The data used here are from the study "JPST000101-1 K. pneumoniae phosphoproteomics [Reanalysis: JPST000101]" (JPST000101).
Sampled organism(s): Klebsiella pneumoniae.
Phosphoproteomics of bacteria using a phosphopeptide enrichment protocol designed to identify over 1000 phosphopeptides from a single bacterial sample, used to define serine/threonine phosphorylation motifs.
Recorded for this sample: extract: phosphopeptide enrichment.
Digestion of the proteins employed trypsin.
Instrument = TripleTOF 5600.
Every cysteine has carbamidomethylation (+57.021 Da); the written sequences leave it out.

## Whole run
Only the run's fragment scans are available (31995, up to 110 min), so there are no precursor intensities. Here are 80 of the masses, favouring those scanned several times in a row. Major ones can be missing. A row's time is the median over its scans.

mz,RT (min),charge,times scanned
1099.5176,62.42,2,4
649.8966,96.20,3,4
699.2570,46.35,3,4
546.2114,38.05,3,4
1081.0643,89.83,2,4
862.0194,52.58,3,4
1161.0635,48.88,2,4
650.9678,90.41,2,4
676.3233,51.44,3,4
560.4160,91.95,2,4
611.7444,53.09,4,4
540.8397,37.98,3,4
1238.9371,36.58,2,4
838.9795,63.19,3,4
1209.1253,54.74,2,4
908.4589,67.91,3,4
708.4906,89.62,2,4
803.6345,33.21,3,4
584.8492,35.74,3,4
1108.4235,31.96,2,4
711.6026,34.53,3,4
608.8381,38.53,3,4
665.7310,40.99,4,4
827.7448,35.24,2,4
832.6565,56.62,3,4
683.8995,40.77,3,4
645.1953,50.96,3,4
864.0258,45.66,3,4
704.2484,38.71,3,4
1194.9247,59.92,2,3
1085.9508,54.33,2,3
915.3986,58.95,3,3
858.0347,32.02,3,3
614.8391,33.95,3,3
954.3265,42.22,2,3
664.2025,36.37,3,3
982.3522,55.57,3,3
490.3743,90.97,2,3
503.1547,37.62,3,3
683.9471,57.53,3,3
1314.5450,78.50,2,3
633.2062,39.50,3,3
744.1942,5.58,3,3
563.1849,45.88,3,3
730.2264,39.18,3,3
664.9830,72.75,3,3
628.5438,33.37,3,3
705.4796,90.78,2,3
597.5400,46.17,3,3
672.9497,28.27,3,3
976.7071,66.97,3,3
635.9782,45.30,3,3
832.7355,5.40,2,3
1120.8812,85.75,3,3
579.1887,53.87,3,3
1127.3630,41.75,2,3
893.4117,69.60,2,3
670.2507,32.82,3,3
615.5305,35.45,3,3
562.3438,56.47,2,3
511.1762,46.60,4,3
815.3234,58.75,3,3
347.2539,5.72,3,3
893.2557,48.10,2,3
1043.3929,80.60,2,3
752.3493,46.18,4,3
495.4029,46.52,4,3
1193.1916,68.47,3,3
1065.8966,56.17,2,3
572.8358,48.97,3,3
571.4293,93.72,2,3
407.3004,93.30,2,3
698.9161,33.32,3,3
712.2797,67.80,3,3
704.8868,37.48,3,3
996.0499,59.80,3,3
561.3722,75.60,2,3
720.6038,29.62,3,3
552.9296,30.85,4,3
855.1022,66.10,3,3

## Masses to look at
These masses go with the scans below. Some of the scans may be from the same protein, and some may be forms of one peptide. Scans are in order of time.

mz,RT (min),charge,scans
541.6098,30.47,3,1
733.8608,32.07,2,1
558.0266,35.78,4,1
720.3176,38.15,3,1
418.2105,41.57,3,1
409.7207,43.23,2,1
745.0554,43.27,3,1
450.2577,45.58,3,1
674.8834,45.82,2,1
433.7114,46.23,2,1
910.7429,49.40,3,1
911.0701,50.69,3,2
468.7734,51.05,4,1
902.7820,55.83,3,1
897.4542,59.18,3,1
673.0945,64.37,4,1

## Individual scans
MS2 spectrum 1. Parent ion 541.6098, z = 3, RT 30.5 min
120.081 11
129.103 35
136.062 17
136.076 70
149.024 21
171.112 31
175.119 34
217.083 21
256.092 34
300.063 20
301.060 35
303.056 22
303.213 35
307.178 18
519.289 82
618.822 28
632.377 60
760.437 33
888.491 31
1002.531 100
Top candidate: IGSEAYNQQLSEKR - 99%
From: Outer membrane protein A (ompA, P24017)
Peak labels: [(175.119, "y1"), (303.213, "y2"), (519.289, "y4"), (632.377, "y5"), (760.437, "y6"), (888.491, "y7"), (1002.531, "y8"), (618.822, "y10 2+"), (171.112, "b2"), (217.083, "internal-SE"), (136.076, "Imm-Y")]

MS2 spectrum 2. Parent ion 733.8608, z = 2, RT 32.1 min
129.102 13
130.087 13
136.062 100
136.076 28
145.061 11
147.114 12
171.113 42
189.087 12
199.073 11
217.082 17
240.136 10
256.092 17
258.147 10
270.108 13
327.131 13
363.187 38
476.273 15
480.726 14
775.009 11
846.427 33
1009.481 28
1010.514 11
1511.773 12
Against scan 1, this peptide measures about 156.10 Da lighter. The peaks in common include that scan's b2. Shifted by that mass: scan 1's y2 to 147.114 (y1 here), y4 to 363.187 (y3 here), y5 to 476.273 (y4 here), y8 to 846.427 (y7 here).
Top candidate: IGSEAYNQQLSEK - 99%
From: Outer membrane protein A (ompA, P24017)
Peak labels: [(147.114, "y1"), (363.187, "y3"), (476.273, "y4"), (846.427, "y7"), (1009.481, "y8"), (171.113, "b2"), (258.147, "b3"), (129.102, "y1-H2O"), (130.087, "y1-NH3"), (240.136, "b3-H2O"), (145.061, "internal-GS"), (189.087, "internal-SE-CO"), (199.073, "internal-SE-H2O"), (217.082, "internal-SE"), (136.076, "Imm-Y")]

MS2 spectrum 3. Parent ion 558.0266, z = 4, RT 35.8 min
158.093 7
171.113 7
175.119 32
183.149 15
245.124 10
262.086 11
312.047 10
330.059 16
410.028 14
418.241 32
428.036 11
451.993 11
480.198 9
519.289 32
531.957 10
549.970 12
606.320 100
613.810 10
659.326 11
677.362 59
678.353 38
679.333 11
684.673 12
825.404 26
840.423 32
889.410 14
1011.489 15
Top candidate: LGGM[+15.9949]VWRADSKGNYASTGVSR with an M+1 precursor - 90%
From: Outer membrane protein A (ompA, P24017)
Peak labels: [(175.119, "y1"), (418.241, "y4"), (519.289, "y5"), (606.320, "y6"), (677.362, "y7"), (840.423, "y8"), (1011.489, "y10"), (613.810, "y12 2+"), (171.113, "b2"), (158.093, "y1-NH3"), (245.124, "y2-NH3"), (262.086, "internal-GGM[+15.9949]")]

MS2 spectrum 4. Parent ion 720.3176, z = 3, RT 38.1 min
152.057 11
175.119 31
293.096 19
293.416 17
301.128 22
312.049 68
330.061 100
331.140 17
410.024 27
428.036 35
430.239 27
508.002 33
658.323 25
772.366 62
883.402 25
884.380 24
Top candidate: YHDTGFYGNGFQNNNGPTR - 90%
From: Outer membrane protein A (ompA, P24017)
Peak labels: [(175.119, "y1"), (430.239, "y4"), (658.323, "y6"), (772.366, "y7"), (301.128, "b2"), (883.402, "y8-NH3")]

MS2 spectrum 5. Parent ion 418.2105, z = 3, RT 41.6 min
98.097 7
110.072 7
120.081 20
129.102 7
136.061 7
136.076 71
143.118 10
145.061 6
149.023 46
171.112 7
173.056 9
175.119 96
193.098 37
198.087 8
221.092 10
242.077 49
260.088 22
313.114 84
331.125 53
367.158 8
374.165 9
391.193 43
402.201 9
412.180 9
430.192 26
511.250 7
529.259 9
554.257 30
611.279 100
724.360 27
Top candidate: DGSAVVLGYTDR - 99%
From: Outer membrane protein A (ompA, P24017)
Peak labels: [(175.119, "y1"), (391.193, "y3"), (554.257, "y4"), (611.279, "y5"), (724.360, "y6"), (173.056, "b2"), (260.088, "b3"), (331.125, "b4"), (430.192, "b5"), (529.259, "b6"), (374.165, "y3-NH3"), (242.077, "b3-H2O"), (313.114, "b4-H2O"), (412.180, "b5-H2O"), (511.250, "b6-H2O"), (145.061, "a2"), (402.201, "a5"), (143.118, "internal-AV-CO"), (171.112, "internal-AV"), (193.098, "internal-GY-CO"), (221.092, "internal-GY"), (136.076, "Imm-Y")]

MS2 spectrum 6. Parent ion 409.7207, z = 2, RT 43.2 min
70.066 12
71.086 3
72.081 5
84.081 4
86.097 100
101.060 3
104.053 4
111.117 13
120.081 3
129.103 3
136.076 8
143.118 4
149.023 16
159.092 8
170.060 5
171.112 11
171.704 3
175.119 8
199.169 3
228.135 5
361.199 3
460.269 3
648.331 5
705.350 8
Top candidate: LGGMVWR - 99%
From: Outer membrane protein A (ompA, P24017)
Peak labels: [(175.119, "y1"), (361.199, "y2"), (460.269, "y3"), (648.331, "y5"), (705.350, "y6"), (171.112, "b2"), (228.135, "b3"), (143.118, "a2"), (72.081, "Imm-V"), (86.097, "Imm-L/I"), (104.053, "Imm-M"), (159.092, "Imm-W")]

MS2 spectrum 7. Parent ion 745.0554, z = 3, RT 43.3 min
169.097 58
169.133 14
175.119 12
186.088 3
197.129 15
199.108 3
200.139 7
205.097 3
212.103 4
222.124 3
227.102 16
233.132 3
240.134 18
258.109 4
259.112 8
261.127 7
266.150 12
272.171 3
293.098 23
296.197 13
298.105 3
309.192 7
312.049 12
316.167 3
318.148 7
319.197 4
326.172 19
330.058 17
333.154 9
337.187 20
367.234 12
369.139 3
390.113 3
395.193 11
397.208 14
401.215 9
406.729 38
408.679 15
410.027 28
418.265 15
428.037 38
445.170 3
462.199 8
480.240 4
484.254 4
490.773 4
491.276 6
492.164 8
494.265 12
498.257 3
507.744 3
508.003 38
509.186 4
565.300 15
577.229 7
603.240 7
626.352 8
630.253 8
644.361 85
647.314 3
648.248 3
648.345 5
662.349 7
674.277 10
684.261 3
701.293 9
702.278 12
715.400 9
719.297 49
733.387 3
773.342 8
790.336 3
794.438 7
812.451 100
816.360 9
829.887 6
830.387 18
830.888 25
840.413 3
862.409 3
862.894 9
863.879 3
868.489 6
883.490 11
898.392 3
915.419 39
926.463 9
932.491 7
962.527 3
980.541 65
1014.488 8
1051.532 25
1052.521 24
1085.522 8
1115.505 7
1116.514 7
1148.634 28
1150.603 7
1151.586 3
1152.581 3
Top candidate: FGQEDAAPVVAPAPAPAPEVATK - 99%
From: Outer membrane protein A (ompA, P24017)
Peak labels: [(319.197, "y3"), (418.265, "y4"), (644.361, "y6"), (715.400, "y7"), (812.451, "y8"), (406.729, "y8 2+"), (883.490, "y9"), (980.541, "y10"), (490.773, "y10 2+"), (1148.634, "y12"), (205.097, "b2"), (333.154, "b3"), (462.199, "b4"), (577.229, "b5"), (719.297, "b7"), (816.360, "b8"), (915.419, "b9"), (1014.488, "b10"), (1085.522, "b11"), (626.352, "y6-H2O"), (794.438, "y8-H2O"), (962.527, "y10-H2O"), (445.170, "b4-NH3"), (630.253, "b6-H2O"), (701.293, "b7-H2O"), (702.278, "b7-NH3"), (898.392, "b9-NH3"), (169.097, "internal-AP"), (169.133, "internal-PV-CO"), (186.088, "internal-GQ"), (197.129, "internal-PV"), (199.108, "internal-PE-CO"), (227.102, "internal-PE"), (240.134, "internal-AAP"), (258.109, "internal-QE"), (266.150, "internal-PAP"), (296.197, "internal-PVV"), (326.172, "internal-PEV"), (337.187, "internal-APAP"), (367.234, "internal-APVV"), (395.193, "internal-PAPE"), (397.208, "internal-APEV"), (498.257, "internal-PEVAT"), (565.300, "internal-PAPEVA")]

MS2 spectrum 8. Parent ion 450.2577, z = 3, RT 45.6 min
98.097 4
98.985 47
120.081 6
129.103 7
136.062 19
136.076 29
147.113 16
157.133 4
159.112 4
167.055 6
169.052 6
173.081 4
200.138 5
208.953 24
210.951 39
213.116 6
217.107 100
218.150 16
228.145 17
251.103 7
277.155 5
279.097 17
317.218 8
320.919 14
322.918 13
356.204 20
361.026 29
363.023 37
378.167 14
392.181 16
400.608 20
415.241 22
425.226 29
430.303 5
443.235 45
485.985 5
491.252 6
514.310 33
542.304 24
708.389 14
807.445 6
Top candidate: RAQSVVDYLVAK - 99%
From: Outer membrane protein A (ompA, P24017)
Peak labels: [(147.113, "y1"), (218.150, "y2"), (317.218, "y3"), (159.112, "y3 2+"), (430.303, "y4"), (708.389, "y6"), (228.145, "b2"), (356.204, "b3"), (443.235, "b4"), (542.304, "b5"), (129.103, "y1-H2O"), (200.138, "y2-H2O"), (425.226, "b4-H2O"), (213.116, "b4-H2O 2+"), (415.241, "a4"), (514.310, "a5"), (378.167, "internal-VDY"), (392.181, "internal-DYL"), (491.252, "internal-VDYL"), (136.076, "Imm-Y")]

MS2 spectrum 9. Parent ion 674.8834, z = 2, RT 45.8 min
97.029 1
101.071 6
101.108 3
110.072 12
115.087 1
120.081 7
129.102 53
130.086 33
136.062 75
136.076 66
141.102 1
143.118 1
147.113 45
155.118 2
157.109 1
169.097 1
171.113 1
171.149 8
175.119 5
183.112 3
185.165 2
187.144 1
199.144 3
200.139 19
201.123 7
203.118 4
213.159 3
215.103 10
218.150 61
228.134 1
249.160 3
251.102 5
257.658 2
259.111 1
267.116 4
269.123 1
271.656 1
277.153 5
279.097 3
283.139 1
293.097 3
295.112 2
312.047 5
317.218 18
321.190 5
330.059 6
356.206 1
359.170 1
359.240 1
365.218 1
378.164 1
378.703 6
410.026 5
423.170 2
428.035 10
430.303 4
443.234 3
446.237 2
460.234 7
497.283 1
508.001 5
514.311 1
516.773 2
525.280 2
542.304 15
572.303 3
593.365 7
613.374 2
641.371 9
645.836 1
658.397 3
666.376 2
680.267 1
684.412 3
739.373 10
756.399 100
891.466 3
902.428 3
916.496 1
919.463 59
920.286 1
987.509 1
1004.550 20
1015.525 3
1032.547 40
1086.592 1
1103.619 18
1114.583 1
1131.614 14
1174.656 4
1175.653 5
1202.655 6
The same neutral mass as scan 8, at another charge and at about the same time. The peaks in common include scan 8's b3, b4, b5, y1, y2, y3 and y4.
Top candidate: RAQSVVDYLVAK - 99%
From: Outer membrane protein A (ompA, P24017)
Peak labels: [(147.113, "y1"), (218.150, "y2"), (317.218, "y3"), (430.303, "y4"), (593.365, "y5"), (497.283, "y9 2+"), (356.206, "b3"), (443.234, "b4"), (542.304, "b5"), (641.371, "b6"), (321.190, "b6 2+"), (756.399, "b7"), (378.703, "b7 2+"), (919.463, "b8"), (460.234, "b8 2+"), (1032.547, "b9"), (516.773, "b9 2+"), (1131.614, "b10"), (1202.655, "b11"), (129.102, "y1-H2O"), (130.086, "y1-NH3"), (200.139, "y2-H2O"), (201.123, "y2-NH3"), (1174.656, "y11-H2O"), (525.280, "b5-NH3"), (739.373, "b7-NH3"), (902.428, "b8-NH3"), (1015.525, "b9-NH3"), (1114.583, "b10-NH3"), (514.311, "a5"), (613.374, "a6"), (891.466, "a8"), (1004.550, "a9"), (1103.619, "a10"), (666.376, "parent-NH3 2+"), (143.118, "internal-VA-CO"), (171.113, "internal-VA"), (171.149, "internal-VV-CO"), (185.165, "internal-LV-CO"), (199.144, "internal-VV"), (213.159, "internal-LV"), (215.103, "internal-VD"), (249.160, "internal-YL-CO"), (251.102, "internal-DY-CO"), (277.153, "internal-YL"), (279.097, "internal-DY"), (378.164, "internal-VDY"), (101.071, "Imm-Q"), (101.108, "Imm-K"), (136.076, "Imm-Y"), (1175.653, "y11-H2O 13C")]

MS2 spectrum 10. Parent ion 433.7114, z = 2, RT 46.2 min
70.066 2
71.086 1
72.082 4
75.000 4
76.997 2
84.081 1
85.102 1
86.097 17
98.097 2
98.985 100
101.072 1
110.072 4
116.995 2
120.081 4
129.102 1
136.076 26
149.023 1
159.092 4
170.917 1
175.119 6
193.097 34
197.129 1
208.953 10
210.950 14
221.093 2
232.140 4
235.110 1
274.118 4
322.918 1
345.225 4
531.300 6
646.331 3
Top candidate: GYDWLGR - 85%; anything else - 15%
From: Outer membrane protein A (ompA, P24017)
Peak labels: [(175.119, "y1"), (232.140, "y2"), (345.225, "y3"), (531.300, "y4"), (646.331, "y5"), (221.093, "b2"), (193.097, "a2"), (86.097, "Imm-L/I"), (136.076, "Imm-Y"), (159.092, "Imm-W")]

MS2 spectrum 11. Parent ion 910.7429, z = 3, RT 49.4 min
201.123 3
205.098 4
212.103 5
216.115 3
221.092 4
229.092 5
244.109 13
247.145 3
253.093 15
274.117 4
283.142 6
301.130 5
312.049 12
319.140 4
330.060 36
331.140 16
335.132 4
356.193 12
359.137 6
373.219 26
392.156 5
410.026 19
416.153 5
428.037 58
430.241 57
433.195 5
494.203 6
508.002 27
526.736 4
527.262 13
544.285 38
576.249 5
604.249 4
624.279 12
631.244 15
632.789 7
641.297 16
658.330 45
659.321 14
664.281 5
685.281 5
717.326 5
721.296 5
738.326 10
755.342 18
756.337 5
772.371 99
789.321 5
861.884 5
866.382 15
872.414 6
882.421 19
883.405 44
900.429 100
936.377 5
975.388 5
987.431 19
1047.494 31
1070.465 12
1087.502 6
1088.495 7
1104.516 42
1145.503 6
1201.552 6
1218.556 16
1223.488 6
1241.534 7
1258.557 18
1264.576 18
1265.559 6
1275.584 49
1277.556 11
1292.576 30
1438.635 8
Relative to scan 4, this peptide measures about 571.28 Da heavier. Recurring here: scan 4's y4, y6 and y7. Shifted by that mass: scan 4's b2 to 872.414 (b7 here).
Top candidate: LGWSQYHDTGFYGNGFQNNNGPTR - 99%
From: Outer membrane protein A (ompA, P24017)
Peak labels: [(373.219, "y3"), (430.241, "y4"), (544.285, "y5"), (658.330, "y6"), (772.371, "y7"), (900.429, "y8"), (1047.494, "y9"), (1104.516, "y10"), (1218.556, "y11"), (1275.584, "y12"), (1438.635, "y13"), (872.414, "b7"), (987.431, "b8"), (1088.495, "b9"), (1145.503, "b10"), (1292.576, "b11"), (356.193, "y3-NH3"), (527.262, "y5-NH3"), (641.297, "y6-NH3"), (755.342, "y7-NH3"), (882.421, "y8-H2O"), (883.405, "y8-NH3"), (1087.502, "y10-NH3"), (1201.552, "y11-NH3"), (1258.557, "y12-NH3"), (717.326, "b6-H2O"), (1070.465, "b9-H2O"), (1264.576, "a11"), (205.098, "internal-GF"), (216.115, "internal-GW-CO"), (221.092, "internal-YG"), (229.092, "internal-NN"), (244.109, "internal-GW"), (253.093, "internal-HD"), (274.117, "internal-WS"), (301.130, "internal-YH"), (319.140, "internal-NGF"), (331.140, "internal-GWS"), (335.132, "internal-YGN"), (392.156, "internal-YGNG")]

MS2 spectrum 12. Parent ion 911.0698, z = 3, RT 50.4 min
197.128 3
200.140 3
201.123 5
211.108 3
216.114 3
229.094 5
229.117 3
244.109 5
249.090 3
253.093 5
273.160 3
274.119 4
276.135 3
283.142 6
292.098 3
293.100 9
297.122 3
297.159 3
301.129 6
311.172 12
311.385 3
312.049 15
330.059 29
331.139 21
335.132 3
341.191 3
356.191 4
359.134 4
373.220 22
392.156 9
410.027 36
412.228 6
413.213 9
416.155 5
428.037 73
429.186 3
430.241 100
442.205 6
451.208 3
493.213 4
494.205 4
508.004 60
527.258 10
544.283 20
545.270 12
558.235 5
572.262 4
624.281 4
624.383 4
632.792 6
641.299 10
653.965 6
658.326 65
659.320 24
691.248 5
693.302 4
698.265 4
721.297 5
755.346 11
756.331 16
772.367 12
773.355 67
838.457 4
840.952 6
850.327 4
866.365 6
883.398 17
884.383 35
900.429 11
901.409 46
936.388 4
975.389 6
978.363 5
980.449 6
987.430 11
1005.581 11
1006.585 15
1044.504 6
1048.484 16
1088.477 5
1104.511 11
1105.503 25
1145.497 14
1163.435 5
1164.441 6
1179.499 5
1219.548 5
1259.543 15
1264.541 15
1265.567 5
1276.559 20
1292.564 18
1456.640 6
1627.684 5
Relative to scan 11, this peptide measures about 0.98 Da heavier. Shared peaks include scan 11's b8, b9, b10, b11, y3, y4, y5 and y6. Moved by the same mass: that scan's y7 to 773.355, y8 to 901.409, y9 to 1048.484, y10 to 1105.503, y11 to 1219.548.
Top candidate: LGWSQYHDTGFYGNGFQN[+0.9840]NNGPTR - 85%; LGWSQYHDTGFYGNGFQNNN[+0.9840]GPTR - 10%
Positional isomers that this scan does not fully resolve.
From: Outer membrane protein A (ompA, P24017)
Peak labels, taking the likeliest candidate: [(373.220, "y3"), (430.241, "y4"), (544.283, "y5"), (658.326, "y6"), (773.355, "y7"), (901.409, "y8"), (451.208, "y8 2+"), (1048.484, "y9"), (1105.503, "y10"), (1219.548, "y11"), (1276.559, "y12"), (987.430, "b8"), (1088.477, "b9"), (1145.497, "b10"), (1292.564, "b11"), (356.191, "y3-NH3"), (412.228, "y4-H2O"), (413.213, "y4-NH3"), (527.258, "y5-NH3"), (641.299, "y6-NH3"), (755.346, "y7-H2O"), (756.331, "y7-NH3"), (883.398, "y8-H2O"), (884.383, "y8-NH3"), (442.205, "y8-H2O 2+"), (1259.543, "y12-NH3"), (1179.499, "y21-NH3 2+"), (216.114, "internal-GW-CO"), (229.094, "internal-NN"), (244.109, "internal-GW"), (253.093, "internal-HD"), (274.119, "internal-WS"), (276.135, "internal-FQ"), (301.129, "internal-YH"), (331.139, "internal-GWS"), (335.132, "internal-YGN"), (392.156, "internal-YGNG"), (416.155, "internal-YHD"), (429.186, "internal-QYH")]

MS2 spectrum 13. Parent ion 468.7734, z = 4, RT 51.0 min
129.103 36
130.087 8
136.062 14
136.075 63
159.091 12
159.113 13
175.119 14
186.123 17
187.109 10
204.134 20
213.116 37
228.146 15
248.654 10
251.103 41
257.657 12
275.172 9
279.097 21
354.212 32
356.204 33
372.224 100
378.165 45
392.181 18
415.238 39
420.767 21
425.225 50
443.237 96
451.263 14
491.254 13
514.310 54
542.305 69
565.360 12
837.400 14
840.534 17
Relative to scan 9, this peptide measures about 523.31 Da heavier. Recurring here: scan 9's b3, b4 and b5. Shifted by that mass: that scan's y3 to 840.534 (y9 here).
Top candidate: RAQSVVDYLVAKGIPAGK - 90%
From: Outer membrane protein A (ompA, P24017)
Peak labels: [(204.134, "y2"), (275.172, "y3"), (372.224, "y4"), (840.534, "y9"), (420.767, "y9 2+"), (228.146, "b2"), (356.204, "b3"), (443.237, "b4"), (542.305, "b5"), (129.103, "y1-H2O"), (130.087, "y1-NH3"), (186.123, "y2-H2O"), (187.109, "y2-NH3"), (354.212, "y4-H2O"), (425.225, "b4-H2O"), (213.116, "b4-H2O 2+"), (514.310, "a5"), (251.103, "internal-DY-CO"), (279.097, "internal-DY"), (378.165, "internal-VDY"), (392.181, "internal-DYL"), (491.254, "internal-VDYL"), (136.075, "Imm-Y")]

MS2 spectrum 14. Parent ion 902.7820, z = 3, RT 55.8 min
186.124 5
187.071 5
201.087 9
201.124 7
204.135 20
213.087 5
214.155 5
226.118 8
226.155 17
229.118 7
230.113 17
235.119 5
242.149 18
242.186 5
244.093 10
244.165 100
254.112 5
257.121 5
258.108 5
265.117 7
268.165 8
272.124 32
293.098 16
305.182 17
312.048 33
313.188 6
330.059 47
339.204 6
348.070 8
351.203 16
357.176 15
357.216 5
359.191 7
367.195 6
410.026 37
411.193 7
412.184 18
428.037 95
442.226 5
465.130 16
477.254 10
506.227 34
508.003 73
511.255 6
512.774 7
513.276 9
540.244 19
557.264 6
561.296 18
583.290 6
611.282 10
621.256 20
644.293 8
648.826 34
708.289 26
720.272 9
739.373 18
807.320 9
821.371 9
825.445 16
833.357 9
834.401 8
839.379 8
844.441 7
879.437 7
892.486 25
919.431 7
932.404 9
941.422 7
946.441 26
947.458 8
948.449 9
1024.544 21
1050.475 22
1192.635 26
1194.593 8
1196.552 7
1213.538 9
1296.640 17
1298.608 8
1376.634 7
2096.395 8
Top candidate: ATLKPEGQQALDQLYTQLSN[+0.9840]M[+15.9949]DPK - 90%
From: Outer membrane protein A (ompA, P24017)
Peak labels: [(244.165, "y2"), (359.191, "y3"), (506.227, "y4"), (621.256, "y5"), (708.289, "y6"), (821.371, "y7"), (411.193, "y7 2+"), (1050.475, "y9"), (1213.538, "y10"), (825.445, "b8"), (477.254, "b9 2+"), (1024.544, "b10"), (512.774, "b10 2+"), (226.155, "y2-H2O"), (442.226, "y4-CH4SO"), (644.293, "y6-CH4SO"), (932.404, "y8-NH3"), (268.165, "b3-H2O"), (313.188, "internal-QAL"), (357.176, "internal-LDQ"), (412.184, "internal-PEGQ"), (465.130, "internal-SN[+0.9840]M[+15.9949]D"), (540.244, "internal-PEGQQ"), (611.282, "internal-PEGQQA")]

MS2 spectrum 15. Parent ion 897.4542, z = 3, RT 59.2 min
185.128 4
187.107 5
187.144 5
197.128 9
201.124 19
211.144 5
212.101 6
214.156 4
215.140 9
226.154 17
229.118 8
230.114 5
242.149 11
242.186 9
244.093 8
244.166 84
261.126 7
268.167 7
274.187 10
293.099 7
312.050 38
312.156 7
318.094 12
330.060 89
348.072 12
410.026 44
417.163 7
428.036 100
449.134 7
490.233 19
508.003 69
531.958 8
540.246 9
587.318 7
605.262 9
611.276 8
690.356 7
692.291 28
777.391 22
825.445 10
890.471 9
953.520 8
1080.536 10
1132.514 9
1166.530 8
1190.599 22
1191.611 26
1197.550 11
Against scan 14, this peptide measures about 15.98 Da lighter. Recurring here: scan 14's b8 and y2. Shifted by that mass: scan 14's y4 to 490.233, y5 to 605.262, y6 to 692.291, y10 to 1197.550.
Top candidate: ATLKPEGQQALDQLYTQLSN[+0.9840]MDPK - 90%
From: Outer membrane protein A (ompA, P24017)
Peak labels: [(244.166, "y2"), (490.233, "y4"), (605.262, "y5"), (692.291, "y6"), (1197.550, "y10"), (825.445, "b8"), (953.520, "b9"), (226.154, "y2-H2O"), (268.167, "b3-H2O"), (449.134, "internal-SN[+0.9840]MD"), (611.276, "internal-PEGQQA")]

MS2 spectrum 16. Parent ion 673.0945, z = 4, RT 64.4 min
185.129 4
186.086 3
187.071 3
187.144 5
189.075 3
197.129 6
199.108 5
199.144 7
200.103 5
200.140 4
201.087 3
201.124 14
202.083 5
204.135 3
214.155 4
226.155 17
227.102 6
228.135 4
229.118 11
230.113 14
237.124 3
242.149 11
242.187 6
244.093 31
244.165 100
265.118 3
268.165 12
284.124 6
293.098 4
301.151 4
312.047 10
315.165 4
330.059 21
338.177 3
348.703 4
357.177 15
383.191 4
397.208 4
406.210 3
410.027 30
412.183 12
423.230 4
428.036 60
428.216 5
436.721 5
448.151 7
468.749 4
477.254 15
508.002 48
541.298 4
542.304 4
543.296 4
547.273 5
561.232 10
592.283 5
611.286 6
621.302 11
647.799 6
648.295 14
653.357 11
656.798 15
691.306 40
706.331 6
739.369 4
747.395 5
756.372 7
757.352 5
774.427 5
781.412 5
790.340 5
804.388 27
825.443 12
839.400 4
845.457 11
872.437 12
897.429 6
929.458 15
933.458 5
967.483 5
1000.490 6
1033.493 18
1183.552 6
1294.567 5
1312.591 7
Compared with scan 15, the neutral mass is about 0.99 Da lighter. Shared peaks include that scan's b8 and y2. Shifted by that mass: scan 15's y6 to 691.306.
Top candidate: ATLKPEGQQALDQLYTQLSNMDPK - 90%
From: Outer membrane protein A (ompA, P24017)
Peak labels: [(244.165, "y2"), (691.306, "y6"), (804.388, "y7"), (1033.493, "y9"), (825.443, "b8"), (477.254, "b9 2+"), (747.395, "b14 2+"), (226.155, "y2-H2O"), (268.165, "b3-H2O"), (284.124, "internal-PEG"), (315.165, "internal-LSN"), (357.177, "internal-LDQ"), (412.183, "internal-PEGQ"), (428.216, "internal-QALD"), (448.151, "internal-SNMD")]

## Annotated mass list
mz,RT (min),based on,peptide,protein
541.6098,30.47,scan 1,IGSEAYNQQLSEKR,ompA
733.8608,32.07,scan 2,IGSEAYNQQLSEK,ompA
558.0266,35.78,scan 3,LGGM[+15.9949]VWRADSKGNYASTGVSR with an M+1 precursor,ompA
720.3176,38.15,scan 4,YHDTGFYGNGFQNNNGPTR,ompA
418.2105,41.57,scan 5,DGSAVVLGYTDR,ompA
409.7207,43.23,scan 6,LGGMVWR,ompA
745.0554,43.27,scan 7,FGQEDAAPVVAPAPAPAPEVATK,ompA
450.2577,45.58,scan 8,RAQSVVDYLVAK,ompA
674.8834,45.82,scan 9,RAQSVVDYLVAK,ompA
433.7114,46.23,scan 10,GYDWLGR,ompA
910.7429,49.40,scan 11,LGWSQYHDTGFYGNGFQNNNGPTR,ompA
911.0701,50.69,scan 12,LGWSQYHDTGFYGNGFQN[+0.9840]NNGPTR (site uncertain),ompA
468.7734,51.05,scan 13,RAQSVVDYLVAKGIPAGK,ompA
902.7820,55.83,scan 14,ATLKPEGQQALDQLYTQLSN[+0.9840]M[+15.9949]DPK,ompA
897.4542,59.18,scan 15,ATLKPEGQQALDQLYTQLSN[+0.9840]MDPK,ompA
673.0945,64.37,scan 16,ATLKPEGQQALDQLYTQLSNMDPK,ompA

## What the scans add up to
- Scans 1, 2, 3, 4, 5, 6, 7, 8, 9, 10, 11, 12, 13, 14, 15 and 16: 12 peptides of Outer membrane protein A (ompA, P24017). These scans cover residues 22-45, 68-74, 111-131, 189-211 and 226-292 of its 344 residues.